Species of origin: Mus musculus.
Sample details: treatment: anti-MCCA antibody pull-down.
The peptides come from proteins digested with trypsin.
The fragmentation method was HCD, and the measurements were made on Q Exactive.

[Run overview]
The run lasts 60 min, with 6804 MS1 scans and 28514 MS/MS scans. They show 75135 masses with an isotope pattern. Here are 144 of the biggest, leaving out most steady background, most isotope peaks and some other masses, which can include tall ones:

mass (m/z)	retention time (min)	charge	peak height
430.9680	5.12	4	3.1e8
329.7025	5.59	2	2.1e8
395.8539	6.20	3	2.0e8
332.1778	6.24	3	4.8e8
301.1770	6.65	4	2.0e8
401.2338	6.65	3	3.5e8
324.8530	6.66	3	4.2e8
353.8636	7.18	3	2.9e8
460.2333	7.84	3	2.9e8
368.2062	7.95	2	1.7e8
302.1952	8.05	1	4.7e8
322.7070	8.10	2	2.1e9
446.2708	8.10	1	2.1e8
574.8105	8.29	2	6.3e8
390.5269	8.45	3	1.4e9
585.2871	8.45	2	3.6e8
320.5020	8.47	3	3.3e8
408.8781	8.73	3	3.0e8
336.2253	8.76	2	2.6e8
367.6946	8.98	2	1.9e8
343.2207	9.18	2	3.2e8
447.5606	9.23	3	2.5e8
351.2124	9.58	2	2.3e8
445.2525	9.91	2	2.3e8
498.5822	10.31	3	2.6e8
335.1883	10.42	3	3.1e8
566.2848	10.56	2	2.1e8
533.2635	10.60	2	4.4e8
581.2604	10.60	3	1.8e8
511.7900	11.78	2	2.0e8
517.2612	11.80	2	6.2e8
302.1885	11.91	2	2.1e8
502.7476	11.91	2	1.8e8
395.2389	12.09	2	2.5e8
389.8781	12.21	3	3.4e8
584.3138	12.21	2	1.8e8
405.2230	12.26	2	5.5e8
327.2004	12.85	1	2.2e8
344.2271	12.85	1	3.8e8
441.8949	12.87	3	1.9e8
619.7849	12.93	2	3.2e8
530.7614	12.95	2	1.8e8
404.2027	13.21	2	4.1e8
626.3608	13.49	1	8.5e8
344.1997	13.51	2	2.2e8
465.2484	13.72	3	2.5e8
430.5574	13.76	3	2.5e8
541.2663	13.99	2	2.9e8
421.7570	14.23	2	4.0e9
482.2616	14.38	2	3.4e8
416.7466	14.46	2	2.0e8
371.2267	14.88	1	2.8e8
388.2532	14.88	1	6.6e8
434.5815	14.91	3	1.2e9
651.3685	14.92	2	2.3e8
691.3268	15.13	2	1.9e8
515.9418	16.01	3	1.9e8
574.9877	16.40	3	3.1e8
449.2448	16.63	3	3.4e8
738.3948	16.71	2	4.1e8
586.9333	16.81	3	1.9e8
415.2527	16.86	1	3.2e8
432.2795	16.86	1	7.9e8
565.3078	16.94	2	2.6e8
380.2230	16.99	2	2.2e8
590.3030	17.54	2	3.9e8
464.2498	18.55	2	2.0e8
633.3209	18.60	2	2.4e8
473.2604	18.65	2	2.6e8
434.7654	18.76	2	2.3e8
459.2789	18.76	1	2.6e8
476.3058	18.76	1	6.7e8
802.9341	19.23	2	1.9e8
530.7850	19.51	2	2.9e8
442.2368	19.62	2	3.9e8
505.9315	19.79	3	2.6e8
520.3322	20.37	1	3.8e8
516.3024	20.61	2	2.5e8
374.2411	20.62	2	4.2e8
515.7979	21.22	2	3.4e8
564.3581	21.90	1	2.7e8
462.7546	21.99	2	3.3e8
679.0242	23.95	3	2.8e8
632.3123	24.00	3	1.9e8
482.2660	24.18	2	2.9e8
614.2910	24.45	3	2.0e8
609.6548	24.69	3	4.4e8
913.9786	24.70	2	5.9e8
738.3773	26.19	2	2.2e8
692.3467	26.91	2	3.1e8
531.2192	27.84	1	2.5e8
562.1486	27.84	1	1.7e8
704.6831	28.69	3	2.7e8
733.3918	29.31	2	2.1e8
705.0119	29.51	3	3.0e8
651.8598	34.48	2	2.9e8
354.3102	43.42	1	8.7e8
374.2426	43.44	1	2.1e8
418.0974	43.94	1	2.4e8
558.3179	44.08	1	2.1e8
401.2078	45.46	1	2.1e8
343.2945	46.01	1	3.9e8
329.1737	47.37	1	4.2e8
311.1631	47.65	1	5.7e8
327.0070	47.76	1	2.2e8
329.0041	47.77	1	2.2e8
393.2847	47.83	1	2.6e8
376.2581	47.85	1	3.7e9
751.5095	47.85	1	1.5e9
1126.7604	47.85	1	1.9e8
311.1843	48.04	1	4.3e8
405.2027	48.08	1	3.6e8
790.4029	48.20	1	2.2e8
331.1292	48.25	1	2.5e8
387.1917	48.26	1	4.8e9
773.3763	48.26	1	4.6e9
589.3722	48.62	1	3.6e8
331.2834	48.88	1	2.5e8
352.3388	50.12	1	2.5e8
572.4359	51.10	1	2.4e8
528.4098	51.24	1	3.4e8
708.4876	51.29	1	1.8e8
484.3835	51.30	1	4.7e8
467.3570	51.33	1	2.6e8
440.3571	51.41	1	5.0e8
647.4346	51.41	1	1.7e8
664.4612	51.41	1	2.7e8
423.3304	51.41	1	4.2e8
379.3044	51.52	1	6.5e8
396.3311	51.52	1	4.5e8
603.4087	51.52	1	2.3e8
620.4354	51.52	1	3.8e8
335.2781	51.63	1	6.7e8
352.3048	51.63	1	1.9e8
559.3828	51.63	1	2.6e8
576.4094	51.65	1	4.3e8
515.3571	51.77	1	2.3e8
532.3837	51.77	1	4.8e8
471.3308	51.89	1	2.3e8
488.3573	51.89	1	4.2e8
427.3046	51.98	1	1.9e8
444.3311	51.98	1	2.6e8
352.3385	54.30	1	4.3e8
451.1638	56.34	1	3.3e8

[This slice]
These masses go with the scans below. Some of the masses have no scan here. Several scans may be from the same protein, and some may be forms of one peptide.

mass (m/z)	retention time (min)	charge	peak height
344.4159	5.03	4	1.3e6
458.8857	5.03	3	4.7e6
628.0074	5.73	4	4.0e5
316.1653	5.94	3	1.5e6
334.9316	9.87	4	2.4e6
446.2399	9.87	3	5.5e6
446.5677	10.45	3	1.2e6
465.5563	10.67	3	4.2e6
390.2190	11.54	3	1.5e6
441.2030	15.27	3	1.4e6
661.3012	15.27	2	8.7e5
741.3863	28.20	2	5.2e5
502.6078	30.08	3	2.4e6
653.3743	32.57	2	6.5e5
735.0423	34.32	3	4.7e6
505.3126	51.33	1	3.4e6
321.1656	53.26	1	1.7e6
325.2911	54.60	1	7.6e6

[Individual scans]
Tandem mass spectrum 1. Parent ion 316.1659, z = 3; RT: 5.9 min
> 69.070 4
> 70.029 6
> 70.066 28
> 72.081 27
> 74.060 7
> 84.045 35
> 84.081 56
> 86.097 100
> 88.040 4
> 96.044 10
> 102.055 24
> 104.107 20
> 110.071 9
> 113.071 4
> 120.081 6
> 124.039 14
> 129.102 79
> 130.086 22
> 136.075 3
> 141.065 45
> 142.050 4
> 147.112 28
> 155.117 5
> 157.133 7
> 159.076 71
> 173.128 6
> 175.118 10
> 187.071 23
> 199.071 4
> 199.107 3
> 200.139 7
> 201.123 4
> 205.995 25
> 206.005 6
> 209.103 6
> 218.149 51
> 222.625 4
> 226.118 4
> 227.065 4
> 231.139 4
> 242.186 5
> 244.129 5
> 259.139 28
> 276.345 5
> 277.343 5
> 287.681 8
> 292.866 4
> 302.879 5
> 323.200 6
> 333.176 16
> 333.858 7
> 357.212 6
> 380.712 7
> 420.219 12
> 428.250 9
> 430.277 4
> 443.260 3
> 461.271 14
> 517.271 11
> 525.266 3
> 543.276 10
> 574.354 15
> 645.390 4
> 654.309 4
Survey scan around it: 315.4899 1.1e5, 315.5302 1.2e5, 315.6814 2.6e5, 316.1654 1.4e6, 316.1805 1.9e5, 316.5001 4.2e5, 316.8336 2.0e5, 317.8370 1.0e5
What each peak is: y(1) +K (147.112), y(1)^2+ (74.060), y(2) +A (218.149), y(5) +AAT (461.271), y(5)^2+ (231.139), y(6) +I (574.354), y(6)^2+ (287.681), y(1)-18 (129.102), y(1)-17 (130.086), y(2)-18 (200.139), y(2)-17 (201.123), y(5)-18 (443.260), y(5)-17^2+ (222.625), b(2)-17 (227.065), a(1) (88.040), internal-AAT-18 (226.118), internal-AAT (244.129), internal-IAAT (357.212), imm E-18 (84.045), imm K-17 (84.081), imm L/I (86.097), imm E (102.055)
Matches:
#1 DQEIAATAK [fairly high]

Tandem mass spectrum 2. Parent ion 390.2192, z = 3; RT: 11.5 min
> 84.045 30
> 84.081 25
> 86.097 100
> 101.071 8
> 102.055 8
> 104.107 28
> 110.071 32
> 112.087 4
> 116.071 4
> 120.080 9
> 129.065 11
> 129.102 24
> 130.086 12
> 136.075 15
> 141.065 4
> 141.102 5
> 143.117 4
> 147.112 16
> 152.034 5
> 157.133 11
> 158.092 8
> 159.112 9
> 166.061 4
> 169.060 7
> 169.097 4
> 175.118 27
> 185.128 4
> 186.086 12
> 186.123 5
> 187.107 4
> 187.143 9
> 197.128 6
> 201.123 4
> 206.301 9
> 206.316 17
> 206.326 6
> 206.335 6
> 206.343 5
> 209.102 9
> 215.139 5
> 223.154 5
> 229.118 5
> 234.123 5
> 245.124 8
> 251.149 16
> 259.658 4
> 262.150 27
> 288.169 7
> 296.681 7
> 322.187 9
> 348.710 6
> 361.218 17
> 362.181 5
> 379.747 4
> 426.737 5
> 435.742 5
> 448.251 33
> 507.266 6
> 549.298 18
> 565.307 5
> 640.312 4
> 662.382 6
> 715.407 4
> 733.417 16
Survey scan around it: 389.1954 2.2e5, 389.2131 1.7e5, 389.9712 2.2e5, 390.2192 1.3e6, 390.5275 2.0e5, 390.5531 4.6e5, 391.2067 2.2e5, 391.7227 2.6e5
What each peak is: y(1) +R (175.118), y(2) +S (262.150), y(3) +V (361.218), y(4) +S (448.251), y(5) +T (549.298), y(6) +L (662.382), y(7) +A (733.417), y(8)^2+ +H (435.742), b(2) +GQ (186.086), b(5) +LHA (507.266), y(2)-17 (245.124), y(7)-18 (715.407), y(8)-18^2+ (426.737), b(2)-17 (169.060), a(2) (158.092), internal-AL-28 (157.133), internal-SV-28 (159.112), internal-SV-18 (169.097), internal-AL (185.128), internal-SV (187.107), internal-LT-28 (187.143), internal-LT-18 (197.128), internal-HA (209.102), internal-LT (215.139), internal-LH-28 (223.154), internal-LH (251.149), internal-LHA (322.187), imm Q-17 (84.045), imm L/I (86.097), imm Q (101.071), imm H (110.071), imm R-17 (112.087)
Matches:
#1 GQLHALTSVSR [high]

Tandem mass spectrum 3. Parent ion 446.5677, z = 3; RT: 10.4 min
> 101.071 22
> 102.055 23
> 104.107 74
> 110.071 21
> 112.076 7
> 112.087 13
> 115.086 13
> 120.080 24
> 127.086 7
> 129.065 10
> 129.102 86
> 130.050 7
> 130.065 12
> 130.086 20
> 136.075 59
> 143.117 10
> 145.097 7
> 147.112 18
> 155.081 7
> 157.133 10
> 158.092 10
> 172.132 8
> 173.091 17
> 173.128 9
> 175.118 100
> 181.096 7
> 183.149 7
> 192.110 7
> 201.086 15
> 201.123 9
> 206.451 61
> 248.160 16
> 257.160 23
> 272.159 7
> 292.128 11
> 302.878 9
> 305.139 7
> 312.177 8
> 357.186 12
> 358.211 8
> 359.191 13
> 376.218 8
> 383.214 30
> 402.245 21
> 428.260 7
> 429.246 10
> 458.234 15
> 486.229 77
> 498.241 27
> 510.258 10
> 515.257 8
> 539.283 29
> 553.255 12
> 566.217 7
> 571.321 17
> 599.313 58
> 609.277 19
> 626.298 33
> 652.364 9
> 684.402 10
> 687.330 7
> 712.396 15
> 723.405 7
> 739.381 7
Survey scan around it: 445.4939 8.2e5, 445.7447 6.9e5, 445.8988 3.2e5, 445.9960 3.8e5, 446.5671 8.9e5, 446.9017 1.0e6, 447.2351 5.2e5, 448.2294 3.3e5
What each peak is: y(1) +R (175.118), y(2) +H (312.177), y(3) +A (383.214), y(3)^2+ (192.110), y(4) +D (498.241), y(5) +Q (626.298), y(6) +L (739.381), b(3) +RAE (357.186), b(4) +Q[Deamidated] (486.229), b(5) +L (599.313), b(6) +L (712.396), y(1)-17 (158.092), y(5)-17 (609.277), y(5)-17^2+ (305.139), a(4) (458.234), a(5) (571.321), a(6) (684.402), imm Q (101.071), imm E (102.055), imm H (110.071), imm R-17 (112.087)
Matches:
#1 RAEQ[Deamidated]LLQDAHR [high]

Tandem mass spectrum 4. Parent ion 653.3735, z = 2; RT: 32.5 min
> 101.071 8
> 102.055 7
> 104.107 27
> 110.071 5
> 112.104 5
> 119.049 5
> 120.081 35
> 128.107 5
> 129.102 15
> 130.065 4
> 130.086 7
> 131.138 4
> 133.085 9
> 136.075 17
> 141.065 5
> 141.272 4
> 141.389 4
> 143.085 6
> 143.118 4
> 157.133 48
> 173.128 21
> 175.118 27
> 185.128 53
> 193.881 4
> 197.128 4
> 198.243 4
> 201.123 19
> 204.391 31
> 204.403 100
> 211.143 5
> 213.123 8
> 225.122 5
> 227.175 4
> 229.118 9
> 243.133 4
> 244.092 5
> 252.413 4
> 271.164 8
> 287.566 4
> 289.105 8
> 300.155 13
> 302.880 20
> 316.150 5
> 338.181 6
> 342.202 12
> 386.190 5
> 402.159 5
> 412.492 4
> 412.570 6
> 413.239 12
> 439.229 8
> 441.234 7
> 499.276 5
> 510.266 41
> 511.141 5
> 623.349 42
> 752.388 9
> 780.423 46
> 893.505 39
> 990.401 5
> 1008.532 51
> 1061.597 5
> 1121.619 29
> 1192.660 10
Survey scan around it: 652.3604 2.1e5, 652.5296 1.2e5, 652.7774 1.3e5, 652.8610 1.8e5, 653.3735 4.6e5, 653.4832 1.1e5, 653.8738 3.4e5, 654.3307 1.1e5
What each peak is: y(1) +R (175.118), y(2) +Y (338.181), y(3) +T (439.229), y(6) +EIV (780.423), y(7) +I (893.505), y(8) +D (1008.532), y(9) +L (1121.619), y(10) +A (1192.660), b(2) +LA (185.128), b(4) +LD (413.239), a(2) (157.133), internal-ALD (300.155), internal-LDI (342.202), imm E (102.055), imm Y (136.075)
Matches:
#1 LALDIEIVTYR [high]

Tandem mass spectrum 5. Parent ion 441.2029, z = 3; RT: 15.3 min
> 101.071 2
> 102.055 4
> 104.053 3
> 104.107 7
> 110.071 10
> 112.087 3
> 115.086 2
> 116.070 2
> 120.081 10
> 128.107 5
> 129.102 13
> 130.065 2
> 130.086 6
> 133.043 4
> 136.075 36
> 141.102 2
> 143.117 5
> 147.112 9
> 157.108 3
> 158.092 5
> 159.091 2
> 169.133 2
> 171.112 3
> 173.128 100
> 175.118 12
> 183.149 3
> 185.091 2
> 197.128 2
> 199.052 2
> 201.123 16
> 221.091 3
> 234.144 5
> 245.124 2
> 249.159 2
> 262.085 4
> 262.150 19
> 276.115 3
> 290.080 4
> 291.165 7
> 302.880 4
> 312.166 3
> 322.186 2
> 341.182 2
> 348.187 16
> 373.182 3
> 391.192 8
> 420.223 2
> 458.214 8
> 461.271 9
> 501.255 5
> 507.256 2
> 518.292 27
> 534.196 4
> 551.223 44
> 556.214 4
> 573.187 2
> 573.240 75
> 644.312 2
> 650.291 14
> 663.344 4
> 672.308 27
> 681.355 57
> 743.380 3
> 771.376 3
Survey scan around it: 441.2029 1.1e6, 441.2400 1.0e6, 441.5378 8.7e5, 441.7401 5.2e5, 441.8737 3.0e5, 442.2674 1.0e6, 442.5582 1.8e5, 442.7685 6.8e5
What each peak is: y(1) +R (175.118), y(2) +S (262.150), y(3) +E (391.192), y(4) +C[Carbamidomethyl] (551.223), y(4)^2+ (276.115), y(5) +V (650.291), b(3) +RWD (458.214), b(4) +D (573.240), b(5) +V (672.308), b(6) +V (771.376), y(1)-18 (157.108), y(1)-17 (158.092), y(2)-17 (245.124), y(3)-18 (373.182), y(4)-17 (534.196), b(4)-17 (556.214), a(5) (644.312), a(6) (743.380), imm E (102.055), imm R-17 (112.087), imm C(cam) (133.043), imm W (159.091)
Matches:
#1 RWDDVVC[Carbamidomethyl]ESR [high]
Probably co-isolated: SLYGLGGSK/2 at m/z 441.24, with y(1) (147.112), b(2) (201.123), y(2) (234.144), y(3) (291.165), y(4) (348.187), y(5) (461.271), y(6) (518.292), y(7) (681.355)

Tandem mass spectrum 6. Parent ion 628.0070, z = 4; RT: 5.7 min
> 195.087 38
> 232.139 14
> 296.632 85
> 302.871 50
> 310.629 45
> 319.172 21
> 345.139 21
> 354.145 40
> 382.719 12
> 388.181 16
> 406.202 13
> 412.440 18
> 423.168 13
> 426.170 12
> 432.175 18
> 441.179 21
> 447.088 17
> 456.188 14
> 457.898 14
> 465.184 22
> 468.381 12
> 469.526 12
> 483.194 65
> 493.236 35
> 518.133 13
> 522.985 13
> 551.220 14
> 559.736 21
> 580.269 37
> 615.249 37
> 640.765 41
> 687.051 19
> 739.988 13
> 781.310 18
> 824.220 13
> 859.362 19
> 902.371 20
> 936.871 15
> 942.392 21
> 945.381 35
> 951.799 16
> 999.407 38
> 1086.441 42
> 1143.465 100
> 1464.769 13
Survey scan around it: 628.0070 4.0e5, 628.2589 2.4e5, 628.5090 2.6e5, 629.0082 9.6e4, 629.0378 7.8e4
What each peak is: y(2) +GR (232.139), y(3) +S (319.172), y(4) +S (406.202), y(5) +S (493.236), y(6) +S (580.269), y(9) +SGW[Dioxidation] (942.392), y(10) +G (999.407), y(11) +S (1086.441), y(12) +G (1143.465), y(13)^2+ +H (640.765), y(19)^2+ (945.381), b(2) +HG (195.087), b(5) +SGS (426.170), b(6) +G (483.194), b(7)^2+ +H (310.629), b(8)^2+ +S (354.145), b(10)^2+ +SS (441.179), b(12)^2+ +YG (551.220), b(13)^2+ +Q (615.249), b(14)^3+ +H (456.188), y(7)-17 (781.310), y(19)-17^2+ (936.871), b(6)-18 (465.184), b(8)-18^2+ (345.139), b(10)-18^2+ (432.175)
Matches:
#1 HGSGSGHSSSYGQHGSGSGW[Dioxidation]SSSSGR [fairly high]

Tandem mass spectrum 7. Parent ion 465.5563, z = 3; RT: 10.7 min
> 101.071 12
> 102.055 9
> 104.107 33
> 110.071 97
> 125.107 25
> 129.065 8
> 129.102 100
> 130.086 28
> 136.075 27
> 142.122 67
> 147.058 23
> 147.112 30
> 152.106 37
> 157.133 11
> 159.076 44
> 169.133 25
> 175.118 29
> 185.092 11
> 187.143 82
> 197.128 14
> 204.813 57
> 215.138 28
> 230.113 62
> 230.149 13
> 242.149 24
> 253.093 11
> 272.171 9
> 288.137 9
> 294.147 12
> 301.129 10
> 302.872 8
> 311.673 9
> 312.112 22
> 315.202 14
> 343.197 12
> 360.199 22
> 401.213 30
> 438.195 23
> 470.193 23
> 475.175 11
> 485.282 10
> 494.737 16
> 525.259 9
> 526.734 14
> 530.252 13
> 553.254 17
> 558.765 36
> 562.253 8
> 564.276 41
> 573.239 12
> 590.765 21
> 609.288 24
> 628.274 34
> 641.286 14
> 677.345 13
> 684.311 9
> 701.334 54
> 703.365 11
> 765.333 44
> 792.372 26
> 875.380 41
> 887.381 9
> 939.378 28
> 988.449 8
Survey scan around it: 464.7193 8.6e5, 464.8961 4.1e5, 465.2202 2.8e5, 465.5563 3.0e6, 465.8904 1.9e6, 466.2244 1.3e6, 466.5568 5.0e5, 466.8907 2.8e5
What each peak is: y(1) +K (147.112), y(2) +M[Oxidation] (294.147), y(5) +YGN (628.274), y(6) +H (765.333), y(8)^2+ +VM[Carbamidomethyl] (526.734), y(9)^2+ +A (562.253), y(10)^2+ +G (590.765), y(11)^2+ +T (641.286), b(2) +LT (215.138), b(4) +GA (343.197), y(1)-18 (129.102), y(1)-17 (130.086), y(2)-64 (230.149), y(4)-64 (401.213), y(5)-64 (564.276), y(6)-64 (701.334), y(8)-64^2+ (494.737), y(9)-64^2+ (530.252), y(10)-64^2+ (558.765), y(11)-64^2+ (609.288), b(2)-18 (197.128), a(2) (187.143), a(4) (315.202), internal-TGA (230.113), imm H (110.071), imm Y (136.075)
Matches:
#1 LTGAVM[Carbamidomethyl]HYGNM[Oxidation]K [medium]

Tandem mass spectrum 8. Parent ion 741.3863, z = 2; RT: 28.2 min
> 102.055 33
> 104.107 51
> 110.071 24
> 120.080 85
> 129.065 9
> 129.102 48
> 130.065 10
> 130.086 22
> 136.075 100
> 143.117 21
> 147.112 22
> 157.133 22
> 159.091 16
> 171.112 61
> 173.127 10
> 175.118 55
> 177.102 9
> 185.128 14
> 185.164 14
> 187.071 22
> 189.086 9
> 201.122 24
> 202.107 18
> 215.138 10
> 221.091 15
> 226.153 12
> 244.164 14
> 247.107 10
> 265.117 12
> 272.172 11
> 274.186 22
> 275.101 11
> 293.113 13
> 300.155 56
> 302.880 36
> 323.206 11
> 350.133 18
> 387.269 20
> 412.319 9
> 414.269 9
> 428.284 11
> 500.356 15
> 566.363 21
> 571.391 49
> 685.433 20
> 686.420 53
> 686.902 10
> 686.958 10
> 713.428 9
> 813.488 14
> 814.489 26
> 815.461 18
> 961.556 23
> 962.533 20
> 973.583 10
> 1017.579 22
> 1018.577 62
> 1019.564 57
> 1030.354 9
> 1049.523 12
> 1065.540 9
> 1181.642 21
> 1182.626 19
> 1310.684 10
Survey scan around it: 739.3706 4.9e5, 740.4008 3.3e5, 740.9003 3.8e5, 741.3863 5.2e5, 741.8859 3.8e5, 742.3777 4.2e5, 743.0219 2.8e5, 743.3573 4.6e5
What each peak is: y(1) +R (175.118), y(2) +V (274.186), y(3) +L (387.269), y(4) +I (500.356), y(5) +A (571.391), y(6) +N[Deamidated] (686.420), y(7) +Q[Deamidated] (815.461), y(8) +F (962.533), y(9) +G (1019.564), y(10) +Y (1182.626), b(2) +LG (171.112), b(3) +E (300.155), a(2) (143.117), internal-AI-28 (157.133), internal-AI (185.128), internal-GE (187.071), internal-YG (221.091), internal-EY-28 (265.117), internal-EY-18 (275.101), internal-EY (293.113), internal-GEY (350.133), imm E (102.055), imm F (120.080), imm Y (136.075)
Matches:
#1 LGEYGFQ[Deamidated]N[Deamidated]AILVR [low]
#2 LGEYGFQ[Deamidated]N[Deamidated]ALIVR [low]

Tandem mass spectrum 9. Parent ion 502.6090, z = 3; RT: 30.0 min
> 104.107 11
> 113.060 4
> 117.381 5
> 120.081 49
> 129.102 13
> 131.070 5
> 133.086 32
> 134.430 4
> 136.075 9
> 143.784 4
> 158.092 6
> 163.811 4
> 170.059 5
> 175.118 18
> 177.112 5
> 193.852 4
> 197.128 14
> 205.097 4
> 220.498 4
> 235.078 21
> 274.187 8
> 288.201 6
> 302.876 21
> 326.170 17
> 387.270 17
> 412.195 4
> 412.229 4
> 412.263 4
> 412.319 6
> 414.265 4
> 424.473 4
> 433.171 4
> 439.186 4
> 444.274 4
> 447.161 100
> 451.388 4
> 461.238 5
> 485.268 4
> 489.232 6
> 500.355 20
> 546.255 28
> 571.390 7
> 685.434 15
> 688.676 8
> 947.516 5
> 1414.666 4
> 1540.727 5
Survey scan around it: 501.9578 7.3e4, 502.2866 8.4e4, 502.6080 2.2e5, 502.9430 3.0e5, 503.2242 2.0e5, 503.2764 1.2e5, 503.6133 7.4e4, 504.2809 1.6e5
What each peak is: y(1) +R (175.118), y(2) +V (274.187), y(3) +L (387.270), y(4) +I (500.355), y(5) +A (571.390), y(6) +N (685.434), b(2) +[Delta:H(2)C(2)]-LG (197.128), b(3) +E (326.170), b(4) +Y (489.232), b(5) +G (546.255), y(1)-17 (158.092), a(4) (461.238), imm F (120.081), imm Y (136.075)
Matches:
#1 [Delta:H(2)C(2)]-LGEYGFQNAILVR [low]
#2 [Delta:H(2)C(2)]-LGEYGFQNALIVR [low]

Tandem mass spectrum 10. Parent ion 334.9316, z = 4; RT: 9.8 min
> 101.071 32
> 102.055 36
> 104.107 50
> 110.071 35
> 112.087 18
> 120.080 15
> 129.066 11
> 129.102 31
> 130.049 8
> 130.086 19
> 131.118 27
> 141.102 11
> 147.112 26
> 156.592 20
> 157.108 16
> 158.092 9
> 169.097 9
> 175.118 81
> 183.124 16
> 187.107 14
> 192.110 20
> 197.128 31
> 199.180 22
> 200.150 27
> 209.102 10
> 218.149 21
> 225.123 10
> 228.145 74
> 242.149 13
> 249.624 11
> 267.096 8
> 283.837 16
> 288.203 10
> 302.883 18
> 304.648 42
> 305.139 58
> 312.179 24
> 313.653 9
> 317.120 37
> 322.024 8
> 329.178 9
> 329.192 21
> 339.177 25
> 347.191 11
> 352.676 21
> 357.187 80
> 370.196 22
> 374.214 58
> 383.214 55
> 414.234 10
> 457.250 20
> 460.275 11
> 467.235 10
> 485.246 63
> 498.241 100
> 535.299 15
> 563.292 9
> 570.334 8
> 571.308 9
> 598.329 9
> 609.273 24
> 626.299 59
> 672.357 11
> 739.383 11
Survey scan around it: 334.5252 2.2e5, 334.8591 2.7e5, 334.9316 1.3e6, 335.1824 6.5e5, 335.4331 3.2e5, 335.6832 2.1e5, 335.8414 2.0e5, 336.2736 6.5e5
Against scan 3, this peptide measures about 0.98 Da lighter. Shared peaks include scan 3's b(3), y(1), y(2), y(3), y(3)^2+, y(4), y(5) and y(6). Moved by the same mass: that scan's b(4) to 485.246, b(5) to 598.329.
What each peak is: y(1) +R (175.118), y(2) +H (312.179), y(2)^2+ (156.592), y(3) +A (383.214), y(3)^2+ (192.110), y(4) +D (498.241), y(4)^2+ (249.624), y(5) +Q (626.299), y(5)^2+ (313.653), y(6) +L (739.383), y(6)^2+ (370.196), b(2) +RA (228.145), b(3) +E (357.187), b(4) +Q (485.246), b(5) +L (598.329), y(1)-18 (157.108), y(1)-17 (158.092), y(5)-17 (609.273), y(5)-18^2+ (304.648), y(5)-17^2+ (305.139), b(3)-18 (339.177), b(4)-18 (467.235), a(2) (200.150), a(3) (329.192), a(4) (457.250), a(5) (570.334), internal-AH (209.102), internal-QL (242.149), imm Q (101.071), imm E (102.055), imm H (110.071), imm R-17 (112.087)
Matches:
#1 RAEQLLQDAHR [high]

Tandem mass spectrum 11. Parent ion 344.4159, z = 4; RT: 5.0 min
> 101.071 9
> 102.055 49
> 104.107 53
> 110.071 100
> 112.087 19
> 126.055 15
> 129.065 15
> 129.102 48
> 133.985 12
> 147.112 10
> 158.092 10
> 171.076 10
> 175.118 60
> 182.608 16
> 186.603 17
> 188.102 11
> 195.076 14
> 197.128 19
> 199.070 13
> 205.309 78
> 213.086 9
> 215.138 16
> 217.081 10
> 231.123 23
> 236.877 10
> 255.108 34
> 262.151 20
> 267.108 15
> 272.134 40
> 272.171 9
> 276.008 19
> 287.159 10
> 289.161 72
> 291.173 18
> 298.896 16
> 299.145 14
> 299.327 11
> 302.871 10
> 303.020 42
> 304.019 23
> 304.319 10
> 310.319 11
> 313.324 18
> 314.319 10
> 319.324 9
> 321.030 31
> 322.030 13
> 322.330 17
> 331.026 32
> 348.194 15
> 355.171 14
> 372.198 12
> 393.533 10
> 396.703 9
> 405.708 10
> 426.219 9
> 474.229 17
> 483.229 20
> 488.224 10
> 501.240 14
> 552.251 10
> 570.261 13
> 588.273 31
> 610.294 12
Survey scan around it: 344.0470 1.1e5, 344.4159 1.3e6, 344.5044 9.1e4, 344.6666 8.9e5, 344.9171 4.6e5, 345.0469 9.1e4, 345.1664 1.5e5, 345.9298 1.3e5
What each peak is: y(1) +R (175.118), y(2) +N (289.161), b(5) (610.294), b(7)^2+ +IS (405.708), y(1)-17 (158.092), y(2)-17 (272.134), y(3)-64 (372.198), y(4)-64 (501.240), y(5)-64 (588.273), b(2)-17 (199.070), b(7)-18^2+ (396.703), a(2) (188.102), imm E (102.055), imm H (110.071), imm R-17 (112.087)
Matches:
#1 NTKHEISEM[Oxidation]NR [fairly high]

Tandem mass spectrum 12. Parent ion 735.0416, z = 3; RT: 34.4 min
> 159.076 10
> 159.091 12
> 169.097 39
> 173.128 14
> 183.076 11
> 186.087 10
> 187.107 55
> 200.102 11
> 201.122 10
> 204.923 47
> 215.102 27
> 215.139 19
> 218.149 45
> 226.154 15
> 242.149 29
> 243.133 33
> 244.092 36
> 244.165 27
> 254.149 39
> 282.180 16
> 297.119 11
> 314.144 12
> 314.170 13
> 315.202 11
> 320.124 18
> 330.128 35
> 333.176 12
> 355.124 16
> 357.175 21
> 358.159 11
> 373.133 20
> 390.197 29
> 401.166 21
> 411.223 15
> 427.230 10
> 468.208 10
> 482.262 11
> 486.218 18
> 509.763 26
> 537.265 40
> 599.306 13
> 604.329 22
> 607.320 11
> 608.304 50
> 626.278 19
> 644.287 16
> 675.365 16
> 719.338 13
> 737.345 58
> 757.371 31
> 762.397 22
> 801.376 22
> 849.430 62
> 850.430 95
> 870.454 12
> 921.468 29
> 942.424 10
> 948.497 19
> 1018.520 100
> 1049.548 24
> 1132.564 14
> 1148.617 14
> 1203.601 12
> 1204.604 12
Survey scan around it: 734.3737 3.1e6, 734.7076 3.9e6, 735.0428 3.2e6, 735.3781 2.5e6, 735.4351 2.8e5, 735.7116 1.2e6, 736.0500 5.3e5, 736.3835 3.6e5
What each peak is: y(2) +AK (218.149), y(3) +N[Deamidated] (333.176), y(4) +G (390.197), y(5) +F (537.265), y(6) +A (608.304), y(7) +E (737.345), y(8) +L (850.430), y(9)^2+ +L (482.262), b(2) +GT (159.076), b(6) (644.287), b(7) +I (757.371), b(8) +I (870.454), y(2)-17 (201.122), y(7)-18 (719.338), b(3)-18 (254.149), b(6)-18 (626.278), a(3) (244.165), internal-GN[Deamidated]A (244.092), internal-LEA (314.170), internal-FGN[Deamidated] (320.124), internal-EDQ-18 (355.124), internal-DQI (357.175), internal-LED (358.159), internal-EDQ (373.133), internal-LEDQ (486.218)
Matches:
#1 GTLEDQIISAN[Deamidated]PLLEAFGN[Deamidated]AK [fairly high]
#2 GTLEDQIISANPLLEAFGN[Deamidated]AK selected as M+1 [very low]

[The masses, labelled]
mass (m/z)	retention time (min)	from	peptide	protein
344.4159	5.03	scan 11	NTKHEISEM[Oxidation]NR	KRT5 of Homo sapiens (or a close relative), a contaminant
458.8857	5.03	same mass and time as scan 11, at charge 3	NTKHEISEM[Oxidation]NR	KRT5 of Homo sapiens (or a close relative), a contaminant
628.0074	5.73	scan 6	HGSGSGHSSSYGQHGSGSGW[Dioxidation]SSSSGR	HRNR of Homo sapiens, a contaminant
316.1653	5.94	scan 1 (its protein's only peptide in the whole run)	DQEIAATAK	Tbc1d31 (rests on one peptide)
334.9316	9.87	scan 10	RAEQLLQDAHR	Lamb2
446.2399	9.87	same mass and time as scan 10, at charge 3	RAEQLLQDAHR	Lamb2
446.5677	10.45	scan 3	RAEQ[Deamidated]LLQDAHR	Lamb2
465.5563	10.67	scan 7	LTGAVM[Carbamidomethyl]HYGNM[Oxidation]K (uncertain)	Myh2 (or a close relative), if the peptide is right
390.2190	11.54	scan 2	GQLHALTSVSR	Xirp1
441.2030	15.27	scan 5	RWDDVVC[Carbamidomethyl]ESR	Lamb2
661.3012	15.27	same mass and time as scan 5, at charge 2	RWDDVVC[Carbamidomethyl]ESR	Lamb2
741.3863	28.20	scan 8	LGEYGFQ[Deamidated]N[Deamidated]AILVR (I or L uncertain)	ALB of Bos taurus, a contaminant
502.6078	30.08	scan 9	[Delta:H(2)C(2)]-LGEYGFQNAILVR (I or L uncertain)	ALB of Bos taurus, a contaminant
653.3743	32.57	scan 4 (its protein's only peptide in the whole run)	LALDIEIVTYR	Krt84 (or a close relative), a contaminant (rests on one peptide)
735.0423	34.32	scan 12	GTLEDQIISAN[Deamidated]PLLEAFGN[Deamidated]AK	Myh2 (or a close relative)
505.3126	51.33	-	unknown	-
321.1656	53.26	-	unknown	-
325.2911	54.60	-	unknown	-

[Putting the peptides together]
- Scans 3, 5 and 10: 2 peptides of Laminin subunit beta-2 (Lamb2, Q61292). These scans cover residues 199-208 and 1583-1593 of its 1799 residues.